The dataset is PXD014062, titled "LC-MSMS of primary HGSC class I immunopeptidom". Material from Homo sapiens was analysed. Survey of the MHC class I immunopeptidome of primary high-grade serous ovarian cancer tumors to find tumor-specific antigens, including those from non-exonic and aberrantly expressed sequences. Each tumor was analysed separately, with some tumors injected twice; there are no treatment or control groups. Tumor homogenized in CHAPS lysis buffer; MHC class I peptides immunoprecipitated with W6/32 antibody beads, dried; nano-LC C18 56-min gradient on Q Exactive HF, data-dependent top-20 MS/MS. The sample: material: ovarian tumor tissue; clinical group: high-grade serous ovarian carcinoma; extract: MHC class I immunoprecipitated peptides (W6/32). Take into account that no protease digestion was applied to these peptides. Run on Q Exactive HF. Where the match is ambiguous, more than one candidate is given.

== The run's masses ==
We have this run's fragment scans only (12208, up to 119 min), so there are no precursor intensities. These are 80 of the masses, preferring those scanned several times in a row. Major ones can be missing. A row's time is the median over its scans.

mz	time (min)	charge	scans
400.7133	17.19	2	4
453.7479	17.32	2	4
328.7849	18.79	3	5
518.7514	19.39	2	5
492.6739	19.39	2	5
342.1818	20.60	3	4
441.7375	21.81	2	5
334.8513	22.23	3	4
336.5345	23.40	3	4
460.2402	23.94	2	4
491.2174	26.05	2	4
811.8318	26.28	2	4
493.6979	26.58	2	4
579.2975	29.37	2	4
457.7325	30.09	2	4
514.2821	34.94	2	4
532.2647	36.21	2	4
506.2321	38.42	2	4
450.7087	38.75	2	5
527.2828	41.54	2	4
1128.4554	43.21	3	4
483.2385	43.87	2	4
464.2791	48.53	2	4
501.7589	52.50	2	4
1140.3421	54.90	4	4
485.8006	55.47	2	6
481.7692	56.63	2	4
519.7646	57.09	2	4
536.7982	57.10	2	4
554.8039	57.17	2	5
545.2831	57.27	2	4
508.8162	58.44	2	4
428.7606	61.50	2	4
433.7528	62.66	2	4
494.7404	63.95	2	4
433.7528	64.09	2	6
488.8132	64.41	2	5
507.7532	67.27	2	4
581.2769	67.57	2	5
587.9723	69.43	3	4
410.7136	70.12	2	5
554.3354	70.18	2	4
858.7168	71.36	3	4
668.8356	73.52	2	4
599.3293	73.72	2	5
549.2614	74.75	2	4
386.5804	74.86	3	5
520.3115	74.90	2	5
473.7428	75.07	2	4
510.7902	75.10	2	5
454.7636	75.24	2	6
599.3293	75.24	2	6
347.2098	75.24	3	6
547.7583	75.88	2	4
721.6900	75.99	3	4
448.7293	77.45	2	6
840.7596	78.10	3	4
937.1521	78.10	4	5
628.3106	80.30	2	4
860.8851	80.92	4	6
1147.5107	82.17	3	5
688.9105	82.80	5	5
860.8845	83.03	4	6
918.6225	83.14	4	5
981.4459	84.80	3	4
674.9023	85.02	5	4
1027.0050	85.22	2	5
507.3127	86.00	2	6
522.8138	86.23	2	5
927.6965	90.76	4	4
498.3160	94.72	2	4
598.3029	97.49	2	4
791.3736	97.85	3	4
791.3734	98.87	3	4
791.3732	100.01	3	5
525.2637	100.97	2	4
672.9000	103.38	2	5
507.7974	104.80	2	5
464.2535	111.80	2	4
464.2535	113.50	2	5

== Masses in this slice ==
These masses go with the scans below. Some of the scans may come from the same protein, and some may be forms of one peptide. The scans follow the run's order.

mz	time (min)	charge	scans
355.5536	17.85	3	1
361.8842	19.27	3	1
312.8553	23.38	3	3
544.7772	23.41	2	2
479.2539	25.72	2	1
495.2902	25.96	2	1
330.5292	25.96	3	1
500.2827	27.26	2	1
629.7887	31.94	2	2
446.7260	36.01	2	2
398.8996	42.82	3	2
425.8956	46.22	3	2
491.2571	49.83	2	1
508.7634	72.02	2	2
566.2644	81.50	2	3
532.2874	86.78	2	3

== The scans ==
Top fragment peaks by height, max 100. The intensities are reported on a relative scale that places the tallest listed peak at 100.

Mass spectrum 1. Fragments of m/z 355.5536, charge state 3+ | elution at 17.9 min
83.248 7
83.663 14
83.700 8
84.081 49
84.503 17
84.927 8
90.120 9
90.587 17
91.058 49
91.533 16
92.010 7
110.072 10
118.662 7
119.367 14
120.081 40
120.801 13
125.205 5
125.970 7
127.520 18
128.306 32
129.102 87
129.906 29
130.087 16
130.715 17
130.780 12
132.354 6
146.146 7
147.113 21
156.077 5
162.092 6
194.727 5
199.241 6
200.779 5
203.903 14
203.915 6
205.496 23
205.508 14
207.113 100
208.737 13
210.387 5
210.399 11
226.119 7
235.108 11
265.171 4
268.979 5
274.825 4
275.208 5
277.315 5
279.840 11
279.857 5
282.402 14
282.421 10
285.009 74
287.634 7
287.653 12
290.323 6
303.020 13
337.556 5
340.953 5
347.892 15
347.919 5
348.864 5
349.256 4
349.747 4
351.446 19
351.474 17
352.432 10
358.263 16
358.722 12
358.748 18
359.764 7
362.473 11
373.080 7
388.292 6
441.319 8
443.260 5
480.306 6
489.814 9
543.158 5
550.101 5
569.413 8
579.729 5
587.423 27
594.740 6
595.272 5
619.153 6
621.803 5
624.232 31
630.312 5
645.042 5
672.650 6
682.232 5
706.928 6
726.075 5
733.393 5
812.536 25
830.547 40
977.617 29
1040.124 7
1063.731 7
Best match: SFDKAKLKK
Posterior probability: 99%
Runners-up: none in contention
Labelled peaks: 84.08 immonium K-17; 120.08 immonium F; 129.10 y_1-18; 130.09 y_1-17; 147.11 y_1; 207.11 a_2; 235.11 b_2; 275.21 y_2; 349.75 y_6-17(2+); 358.26 y_6(2+); 388.29 y_3; 441.32 int(KAKL); 443.26 int(DKAK); 480.31 y_8-18(2+); 587.42 y_5; 812.54 y_7-18; 830.55 y_7; 977.62 y_8

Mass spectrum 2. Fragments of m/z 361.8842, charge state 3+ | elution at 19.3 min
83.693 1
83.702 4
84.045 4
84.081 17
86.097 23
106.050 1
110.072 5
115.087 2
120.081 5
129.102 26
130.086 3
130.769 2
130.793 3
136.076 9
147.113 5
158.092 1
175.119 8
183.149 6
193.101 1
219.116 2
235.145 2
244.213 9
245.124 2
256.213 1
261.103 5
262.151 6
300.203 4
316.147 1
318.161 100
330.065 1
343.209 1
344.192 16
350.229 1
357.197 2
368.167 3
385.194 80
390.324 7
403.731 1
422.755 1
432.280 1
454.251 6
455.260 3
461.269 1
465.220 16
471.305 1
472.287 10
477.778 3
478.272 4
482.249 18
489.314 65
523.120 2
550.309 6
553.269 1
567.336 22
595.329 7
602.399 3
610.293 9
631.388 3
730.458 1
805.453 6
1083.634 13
Best match: GRGNPIKVSR
Posterior probability: 99%
Runners-up: none in contention
Labelled peaks: 84.08 immonium K-17; 86.10 immonium L/I; 158.09 y_1-17; 175.12 y_1; 193.10 b_4(2+); 245.12 y_2-17; 262.15 y_2; 343.21 y_3-18; 344.19 y_3-17; 350.23 y_6(2+); 357.20 a_4; 368.17 b_4-17; 385.19 b_4; 454.25 a_5; 465.22 b_5-17; 471.31 y_4-18; 472.29 y_4-17; 482.25 b_5; 489.31 y_4; 567.34 a_6; 595.33 b_6; 602.40 y_5; 1083.63 precursor

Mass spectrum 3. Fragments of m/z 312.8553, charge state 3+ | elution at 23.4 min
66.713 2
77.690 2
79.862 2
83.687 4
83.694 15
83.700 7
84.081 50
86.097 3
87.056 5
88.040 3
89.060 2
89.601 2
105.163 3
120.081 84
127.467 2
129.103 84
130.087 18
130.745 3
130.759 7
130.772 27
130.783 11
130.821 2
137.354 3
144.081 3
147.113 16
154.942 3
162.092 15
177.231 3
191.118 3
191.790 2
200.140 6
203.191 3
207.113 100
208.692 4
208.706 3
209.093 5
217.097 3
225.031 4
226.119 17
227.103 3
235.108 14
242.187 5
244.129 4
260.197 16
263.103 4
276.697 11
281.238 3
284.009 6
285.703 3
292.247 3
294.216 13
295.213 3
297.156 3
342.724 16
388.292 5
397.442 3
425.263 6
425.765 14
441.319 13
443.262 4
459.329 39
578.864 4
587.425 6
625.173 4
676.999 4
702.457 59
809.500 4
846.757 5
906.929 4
Relative to scan 1, the neutral mass is about 128.09 Da lighter. Recurring here: scan 1's b_2 and y_1. Shifted by that mass, divided by the ion's charge: that scan's y_3 to 260.20 (y_2 here), y_5 to 459.33 (y_4 here), y_6(2+) to 294.22 (y_5(2+) here), y_7 to 702.46 (y_6 here).
Best match: SFDKAKLK
Posterior probability: 99%
Runners-up: none in contention
Labelled peaks: 84.08 immonium K-17; 86.10 immonium L/I; 88.04 immonium D; 120.08 immonium F; 129.10 y_1-18; 130.09 y_1-17; 147.11 y_1; 200.14 int(KA); 207.11 a_2; 217.10 b_2-18; 235.11 b_2; 242.19 y_2-18; 244.13 int(DK); 260.20 y_2; 263.10 int(FD); 285.70 y_5-17(2+); 294.22 y_5(2+); 342.72 y_6-18(2+); 388.29 y_3; 425.26 y_7(2+); 441.32 y_4-18; 443.26 int(DKAK); 459.33 y_4; 587.43 y_5; 702.46 y_6

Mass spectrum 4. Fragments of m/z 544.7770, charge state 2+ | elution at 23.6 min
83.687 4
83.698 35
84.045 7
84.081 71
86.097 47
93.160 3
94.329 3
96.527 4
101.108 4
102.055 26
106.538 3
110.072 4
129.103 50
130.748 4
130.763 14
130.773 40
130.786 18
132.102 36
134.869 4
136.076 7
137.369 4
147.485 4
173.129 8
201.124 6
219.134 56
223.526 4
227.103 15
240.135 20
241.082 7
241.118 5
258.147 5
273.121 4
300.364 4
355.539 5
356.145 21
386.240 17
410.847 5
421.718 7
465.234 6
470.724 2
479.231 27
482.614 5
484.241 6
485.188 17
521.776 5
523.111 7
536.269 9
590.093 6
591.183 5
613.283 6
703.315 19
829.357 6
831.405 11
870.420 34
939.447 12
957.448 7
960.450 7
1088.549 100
Best match: KEKPEEESL
Posterior probability: 99%
Runners-up: none in contention
Labelled peaks: 84.05 immonium E-18; 84.08 immonium K-17; 86.10 immonium L/I; 101.11 a_1; 102.06 immonium E; 132.10 y_1; 201.12 y_2-18; 219.13 y_2; 240.14 b_2-18; 241.12 b_2-17; 258.15 b_2; 356.15 int(PEE); 386.24 b_3; 470.72 b_8-17(2+); 479.23 b_8(2+); 484.24 int(EKPE); 485.19 int(PEEE); 536.27 precursor-17(2+); 703.32 y_6; 831.41 y_7; 870.42 b_7; 939.45 b_8-18; 957.45 b_8; 960.45 y_8; 1088.55 precursor

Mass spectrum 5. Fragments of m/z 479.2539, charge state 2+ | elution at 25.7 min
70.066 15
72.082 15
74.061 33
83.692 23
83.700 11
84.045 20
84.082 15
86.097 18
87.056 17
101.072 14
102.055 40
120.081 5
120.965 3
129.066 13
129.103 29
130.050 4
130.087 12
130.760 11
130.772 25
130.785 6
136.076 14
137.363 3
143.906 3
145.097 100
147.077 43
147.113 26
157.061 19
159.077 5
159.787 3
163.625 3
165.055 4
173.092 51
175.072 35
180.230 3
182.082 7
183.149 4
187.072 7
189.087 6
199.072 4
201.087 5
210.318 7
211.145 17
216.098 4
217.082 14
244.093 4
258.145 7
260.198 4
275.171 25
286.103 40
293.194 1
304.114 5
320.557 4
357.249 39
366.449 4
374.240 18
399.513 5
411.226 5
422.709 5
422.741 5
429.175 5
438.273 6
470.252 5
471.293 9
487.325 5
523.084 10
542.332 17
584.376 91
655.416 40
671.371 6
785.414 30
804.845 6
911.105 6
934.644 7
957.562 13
Best match: TANEANPLK
Posterior probability: 99%
Runners-up: none in contention
Labelled peaks: 70.07 immonium P; 74.06 a_1; 84.05 immonium E-18; 84.08 immonium K-17; 86.10 immonium L/I; 87.06 immonium N; 102.06 immonium E; 129.10 y_1-18; 130.09 y_1-17; 145.10 a_2; 147.11 y_1; 173.09 b_2; 260.20 y_2; 357.25 y_3; 429.18 int(NEAN); 470.25 precursor-18(2+); 471.29 y_4; 542.33 y_5; 671.37 y_6; 785.41 y_7

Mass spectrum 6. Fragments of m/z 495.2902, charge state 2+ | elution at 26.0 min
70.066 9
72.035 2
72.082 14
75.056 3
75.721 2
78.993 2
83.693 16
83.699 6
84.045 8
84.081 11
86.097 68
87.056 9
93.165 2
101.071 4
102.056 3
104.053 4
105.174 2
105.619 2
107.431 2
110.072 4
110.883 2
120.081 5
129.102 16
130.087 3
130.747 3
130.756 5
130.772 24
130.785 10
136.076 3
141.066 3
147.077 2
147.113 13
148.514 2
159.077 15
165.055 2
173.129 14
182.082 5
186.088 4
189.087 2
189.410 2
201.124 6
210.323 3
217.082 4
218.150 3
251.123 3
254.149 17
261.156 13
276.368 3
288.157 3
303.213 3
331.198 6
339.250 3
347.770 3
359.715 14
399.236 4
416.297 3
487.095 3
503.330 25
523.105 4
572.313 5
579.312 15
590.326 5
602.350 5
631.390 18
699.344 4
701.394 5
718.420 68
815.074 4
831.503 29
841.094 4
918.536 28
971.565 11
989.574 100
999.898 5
Best match: ASLSQSIRK
Posterior probability: 99%
Runners-up: none in contention
Labelled peaks: 84.05 immonium Q-17; 84.08 immonium K-17; 86.10 immonium L/I; 101.07 immonium Q; 129.10 y_1-18; 130.09 y_1-17; 141.07 b_2-18; 147.11 y_1; 159.08 b_2; 173.13 int(SL-28); 201.12 int(SL); 254.15 b_3-18; 288.16 int(SLS); 303.21 y_2; 359.72 y_6(2+); 416.30 y_3; 503.33 y_4; 631.39 y_5; 701.39 y_6-17; 718.42 y_6; 831.50 y_7; 918.54 y_8; 989.57 precursor

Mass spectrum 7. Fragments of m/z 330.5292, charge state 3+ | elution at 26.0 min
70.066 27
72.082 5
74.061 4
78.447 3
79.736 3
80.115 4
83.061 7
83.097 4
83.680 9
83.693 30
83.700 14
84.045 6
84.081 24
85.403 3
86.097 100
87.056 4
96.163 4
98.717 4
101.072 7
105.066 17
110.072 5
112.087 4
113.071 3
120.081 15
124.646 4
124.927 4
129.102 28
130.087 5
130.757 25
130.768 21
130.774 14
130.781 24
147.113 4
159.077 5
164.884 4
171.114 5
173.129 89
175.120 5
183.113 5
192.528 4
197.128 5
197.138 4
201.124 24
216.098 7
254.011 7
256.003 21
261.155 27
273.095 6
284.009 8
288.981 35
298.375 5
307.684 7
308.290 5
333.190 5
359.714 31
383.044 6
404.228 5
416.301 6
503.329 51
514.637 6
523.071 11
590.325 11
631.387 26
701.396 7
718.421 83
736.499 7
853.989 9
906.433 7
Same neutral mass as scan 6, in a different charge state and at about the same time. The peaks in common include that scan's b_2, y_1, y_3, y_4, y_5, y_6 and y_6(2+).
Best match: ASLSQSIRK
Posterior probability: 99%
Runners-up: none in contention
Labelled peaks: 74.06 y_1(2+); 84.05 immonium Q-17; 84.08 immonium K-17; 86.10 immonium L/I; 101.07 immonium Q; 112.09 immonium R-17; 129.10 y_1-18; 130.09 y_1-17; 147.11 y_1; 159.08 b_2; 307.68 y_5-17(2+); 359.71 y_6(2+); 416.30 y_3; 503.33 y_4; 631.39 y_5; 701.40 y_6-17; 718.42 y_6

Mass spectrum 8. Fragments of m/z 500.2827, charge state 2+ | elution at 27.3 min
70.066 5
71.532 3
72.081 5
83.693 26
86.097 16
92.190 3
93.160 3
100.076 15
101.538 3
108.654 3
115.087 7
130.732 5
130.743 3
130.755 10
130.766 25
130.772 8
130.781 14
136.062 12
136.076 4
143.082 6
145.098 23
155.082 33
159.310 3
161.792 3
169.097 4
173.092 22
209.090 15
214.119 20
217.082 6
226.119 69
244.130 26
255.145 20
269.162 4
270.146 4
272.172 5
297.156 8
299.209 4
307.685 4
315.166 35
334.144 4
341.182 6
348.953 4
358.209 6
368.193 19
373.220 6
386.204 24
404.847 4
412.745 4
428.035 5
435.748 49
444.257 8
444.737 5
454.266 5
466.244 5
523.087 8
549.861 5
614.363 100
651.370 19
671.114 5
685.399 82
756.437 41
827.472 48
Best match: ATAAAIGATPR
Posterior probability: 99%
Runners-up: none in contention
Labelled peaks: 70.07 immonium P; 86.10 immonium L/I; 115.09 int(AA-28); 143.08 int(AA); 145.10 a_2; 155.08 b_2-18; 173.09 b_2; 214.12 int(AAA); 226.12 b_3-18; 244.13 b_3; 255.15 y_2-17; 270.15 int(ATP); 272.17 y_2; 297.16 b_4-18; 307.69 y_6(2+); 315.17 b_4; 358.21 a_5; 368.19 b_5-18; 373.22 y_3; 386.20 b_5; 444.26 y_4; 614.36 y_6; 685.40 y_7; 756.44 y_8; 827.47 y_9

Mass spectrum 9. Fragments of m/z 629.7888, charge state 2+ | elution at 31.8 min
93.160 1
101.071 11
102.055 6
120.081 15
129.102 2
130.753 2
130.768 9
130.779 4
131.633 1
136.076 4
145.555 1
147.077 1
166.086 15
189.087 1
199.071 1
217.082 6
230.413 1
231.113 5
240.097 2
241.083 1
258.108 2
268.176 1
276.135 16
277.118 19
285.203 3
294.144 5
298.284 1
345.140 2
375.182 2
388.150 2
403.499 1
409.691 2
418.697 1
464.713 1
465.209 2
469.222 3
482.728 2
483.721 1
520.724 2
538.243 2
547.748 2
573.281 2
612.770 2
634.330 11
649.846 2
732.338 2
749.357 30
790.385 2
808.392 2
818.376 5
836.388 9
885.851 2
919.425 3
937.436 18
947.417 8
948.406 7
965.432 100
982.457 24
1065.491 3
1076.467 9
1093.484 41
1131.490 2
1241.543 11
Best match: KRYGEDSEQF
Posterior probability: 99%
Runners-up: none in contention
Labelled peaks: 101.07 immonium Q; 102.06 immonium E; 120.08 immonium F; 136.08 immonium Y; 166.09 y_1; 189.09 int(SE-28); 199.07 int(SE-18); 217.08 int(SE); 240.10 int(EQ-18); 258.11 int(EQ); 268.18 b_2-17; 276.14 y_2-18; 277.12 y_2-17; 285.20 b_2; 294.14 y_2; 345.14 int(SEQ); 375.18 b_6(2+); 409.69 b_7-18(2+); 418.70 b_7(2+); 538.24 b_9-18(2+); 634.33 b_5; 749.36 b_6; 808.39 a_7; 818.38 b_7-18; 836.39 b_7; 937.44 a_8; 947.42 b_8-18; 948.41 b_8-17; 965.43 b_8; 1065.49 a_9; 1076.47 b_9-17; 1093.48 b_9

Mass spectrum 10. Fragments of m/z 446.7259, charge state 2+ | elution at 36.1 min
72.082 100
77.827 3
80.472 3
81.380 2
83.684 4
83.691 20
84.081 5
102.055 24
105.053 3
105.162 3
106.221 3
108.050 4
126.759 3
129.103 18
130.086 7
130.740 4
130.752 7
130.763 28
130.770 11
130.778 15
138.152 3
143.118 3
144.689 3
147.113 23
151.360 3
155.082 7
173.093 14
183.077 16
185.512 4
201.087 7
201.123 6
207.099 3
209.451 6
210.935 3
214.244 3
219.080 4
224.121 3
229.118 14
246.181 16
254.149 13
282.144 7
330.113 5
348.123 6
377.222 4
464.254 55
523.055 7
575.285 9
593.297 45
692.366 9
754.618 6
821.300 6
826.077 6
Best match: EAVESMVK
Posterior probability: 99%
Runners-up: none in contention
Labelled peaks: 72.08 immonium V; 84.08 immonium K-17; 102.06 a_1; 129.10 y_1-18; 130.09 y_1-17; 147.11 y_1; 173.09 a_2; 183.08 b_2-18; 201.09 b_2; 201.12 int(VE-28); 219.08 int(SM); 224.12 y_4-17(2+); 229.12 int(VE); 246.18 y_2; 282.14 b_3-18; 330.11 int(ESM-18); 348.12 int(ESM); 377.22 y_3; 464.25 y_4; 575.29 y_5-18; 593.30 y_5; 692.37 y_6

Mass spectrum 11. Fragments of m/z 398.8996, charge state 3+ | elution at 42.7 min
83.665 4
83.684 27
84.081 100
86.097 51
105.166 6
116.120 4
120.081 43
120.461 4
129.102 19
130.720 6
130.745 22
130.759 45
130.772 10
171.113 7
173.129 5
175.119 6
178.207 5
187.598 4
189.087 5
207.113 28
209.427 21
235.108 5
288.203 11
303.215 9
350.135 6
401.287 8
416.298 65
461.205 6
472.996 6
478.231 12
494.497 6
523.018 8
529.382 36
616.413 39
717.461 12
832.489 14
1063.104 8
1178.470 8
Best match: KSFDTSLIRK
Posterior probability: 99%
Runners-up: none in contention
Labelled peaks: 84.08 immonium K-17; 86.10 immonium L/I; 120.08 immonium F; 129.10 y_1-18; 189.09 int(TS); 207.11 int(SF-28); 235.11 int(SF); 303.22 y_2; 350.14 int(SFD); 416.30 y_3; 461.21 b_4-17; 478.23 b_4; 529.38 y_4; 616.41 y_5; 717.46 y_6; 832.49 y_7

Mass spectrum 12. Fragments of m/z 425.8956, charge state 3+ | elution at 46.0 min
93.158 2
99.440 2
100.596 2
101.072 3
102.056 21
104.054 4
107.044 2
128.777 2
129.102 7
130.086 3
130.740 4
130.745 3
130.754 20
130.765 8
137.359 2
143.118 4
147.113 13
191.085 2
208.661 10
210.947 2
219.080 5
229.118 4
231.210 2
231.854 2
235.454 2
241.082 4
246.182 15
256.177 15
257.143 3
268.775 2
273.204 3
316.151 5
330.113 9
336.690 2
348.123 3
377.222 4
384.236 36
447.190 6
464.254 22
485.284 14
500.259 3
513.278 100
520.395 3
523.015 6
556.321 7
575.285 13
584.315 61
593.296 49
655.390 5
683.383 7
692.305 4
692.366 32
Against scan 10, the neutral mass is about 383.23 Da heavier. Shared peaks include that scan's y_1, y_2, y_3, y_4, y_5 and y_6. Shifted by that mass: scan 10's b_2 to 584.32 (b_5 here).
Best match: RVQEAVESMVK
Posterior probability: 99%
Runners-up: none in contention
Labelled peaks: 101.07 immonium Q; 102.06 immonium E; 104.05 immonium M; 129.10 y_1-18; 130.09 y_1-17; 147.11 y_1; 191.09 int(SM-28); 219.08 int(SM); 229.12 int(VE); 246.18 y_2; 256.18 b_2; 257.14 b_4(2+); 316.15 int(VES); 330.11 int(ESM-18); 348.12 int(ESM); 377.22 y_3; 384.24 b_3; 447.19 int(VESM); 464.25 y_4; 485.28 a_4; 513.28 b_4; 556.32 a_5; 575.29 y_5-18; 584.32 b_5; 593.30 y_5; 655.39 a_6; 683.38 b_6; 692.37 y_6

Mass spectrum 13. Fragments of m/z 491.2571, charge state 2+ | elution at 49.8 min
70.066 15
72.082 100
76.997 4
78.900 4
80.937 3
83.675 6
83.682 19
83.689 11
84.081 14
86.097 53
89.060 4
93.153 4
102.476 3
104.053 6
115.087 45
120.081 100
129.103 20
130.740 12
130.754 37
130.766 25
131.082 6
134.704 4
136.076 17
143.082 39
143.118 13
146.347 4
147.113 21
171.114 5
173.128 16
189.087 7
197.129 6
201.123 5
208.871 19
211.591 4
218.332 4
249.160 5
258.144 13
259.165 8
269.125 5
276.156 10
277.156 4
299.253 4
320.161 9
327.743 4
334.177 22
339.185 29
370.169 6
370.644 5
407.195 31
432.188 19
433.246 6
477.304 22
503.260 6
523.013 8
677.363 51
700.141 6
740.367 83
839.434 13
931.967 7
Best match: AAVGYIMEK
Posterior probability: 99%
Runners-up: none in contention
Labelled peaks: 72.08 immonium V; 84.08 immonium K-17; 86.10 immonium L/I; 104.05 immonium M; 115.09 a_2; 129.10 y_1-18; 136.08 immonium Y; 143.08 b_2; 143.12 int(AV-28); 147.11 y_1; 171.11 int(AV); 249.16 int(YI-28); 258.14 y_2-18; 276.16 y_2; 277.16 int(YI); 320.16 int(VGY); 334.18 int(GYI); 407.20 y_3; 433.25 int(VGYI); 503.26 y_4-17; 740.37 y_6; 839.43 y_7

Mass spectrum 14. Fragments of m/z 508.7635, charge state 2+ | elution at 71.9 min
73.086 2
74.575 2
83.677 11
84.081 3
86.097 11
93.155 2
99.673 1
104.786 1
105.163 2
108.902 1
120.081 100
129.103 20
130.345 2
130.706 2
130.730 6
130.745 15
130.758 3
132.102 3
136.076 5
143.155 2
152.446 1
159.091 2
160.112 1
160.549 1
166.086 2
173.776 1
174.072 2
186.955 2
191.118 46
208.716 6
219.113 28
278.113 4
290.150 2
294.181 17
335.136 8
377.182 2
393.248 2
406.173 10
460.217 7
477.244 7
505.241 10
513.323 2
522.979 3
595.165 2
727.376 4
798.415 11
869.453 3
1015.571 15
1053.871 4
Best match: FAAGYNVKF
Posterior probability: 99%
Runners-up: none in contention
Labelled peaks: 84.08 immonium K-17; 120.08 immonium F; 136.08 immonium Y; 166.09 y_1; 191.12 a_2; 219.11 b_2; 278.11 int(YN); 290.15 b_3; 294.18 y_2; 335.14 int(GYN); 377.18 int(YNV); 393.25 y_3; 406.17 int(AGYN); 727.38 y_6; 798.42 y_7; 869.45 y_8

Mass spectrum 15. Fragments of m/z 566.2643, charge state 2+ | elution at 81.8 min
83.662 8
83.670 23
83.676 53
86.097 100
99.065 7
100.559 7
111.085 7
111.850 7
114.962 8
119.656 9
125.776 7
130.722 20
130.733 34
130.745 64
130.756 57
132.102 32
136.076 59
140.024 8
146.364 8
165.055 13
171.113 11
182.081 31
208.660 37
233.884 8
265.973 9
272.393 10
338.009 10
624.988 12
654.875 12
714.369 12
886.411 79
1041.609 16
Best match: none found

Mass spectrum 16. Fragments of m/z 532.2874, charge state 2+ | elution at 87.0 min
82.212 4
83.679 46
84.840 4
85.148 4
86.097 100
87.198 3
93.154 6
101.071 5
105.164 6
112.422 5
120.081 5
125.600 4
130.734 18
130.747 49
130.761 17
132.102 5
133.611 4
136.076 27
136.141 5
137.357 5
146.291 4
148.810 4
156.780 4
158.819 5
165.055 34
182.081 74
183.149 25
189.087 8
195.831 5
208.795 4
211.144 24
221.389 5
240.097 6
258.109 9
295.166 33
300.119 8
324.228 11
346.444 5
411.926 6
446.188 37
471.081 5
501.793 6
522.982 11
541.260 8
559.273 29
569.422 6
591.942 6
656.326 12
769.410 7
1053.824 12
Best match: STEQIPILY
Posterior probability: 99%
Runners-up: none in contention
Labelled peaks: 86.10 immonium L/I; 101.07 immonium Q; 136.08 immonium Y; 182.08 y_1; 183.15 int(IP-28); 189.09 b_2; 211.14 int(IP); 240.10 int(EQ-18); 258.11 int(EQ); 295.17 y_2; 300.12 b_3-18; 324.23 int(IPI); 446.19 b_4; 541.26 b_5-18; 559.27 b_5; 656.33 b_6; 769.41 b_7

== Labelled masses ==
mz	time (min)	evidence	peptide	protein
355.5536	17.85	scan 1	SFDKAKLKK	TMSB10
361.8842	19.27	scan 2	GRGNPIKVSR	F13A1
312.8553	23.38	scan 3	SFDKAKLK	TMSB10
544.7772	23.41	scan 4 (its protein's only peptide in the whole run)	KEKPEEESL	SEC16A (rests on one peptide)
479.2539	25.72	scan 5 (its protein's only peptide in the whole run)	TANEANPLK	TAF9B (rests on one peptide)
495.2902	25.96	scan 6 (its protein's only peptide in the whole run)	ASLSQSIRK	RHBDF2 (rests on one peptide)
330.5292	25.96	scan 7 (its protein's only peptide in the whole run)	ASLSQSIRK	RHBDF2 (rests on one peptide)
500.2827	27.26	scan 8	ATAAAIGATPR	NUMA1
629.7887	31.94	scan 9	KRYGEDSEQF	ATP6AP2
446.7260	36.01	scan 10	EAVESMVK	FAM136A
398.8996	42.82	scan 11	KSFDTSLIRK	ATP6AP2
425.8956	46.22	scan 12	RVQEAVESMVK	FAM136A
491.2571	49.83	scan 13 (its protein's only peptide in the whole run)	AAVGYIMEK	EIF2B1 (rests on one peptide)
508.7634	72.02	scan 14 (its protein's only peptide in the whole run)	FAAGYNVKF	GPX4 (rests on one peptide)
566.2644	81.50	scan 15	unassigned	-
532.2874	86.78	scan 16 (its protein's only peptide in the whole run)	STEQIPILY	GFPT2 (rests on one peptide)

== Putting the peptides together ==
- Scans 1 and 3: 2 peptides of Thymosin beta-10 (TMSB10, P63313). These scans cover residues 12-20 of its 44 residues.
- Scans 9 and 11: 2 peptides of Renin receptor (ATP6AP2, O75787). These scans cover residues 224-233 and 267-276 of its 350 residues.
- Scans 10 and 12: 2 peptides of Protein FAM136A (FAM136A, Q96C01). These scans cover residues 8-18 of its 138 residues.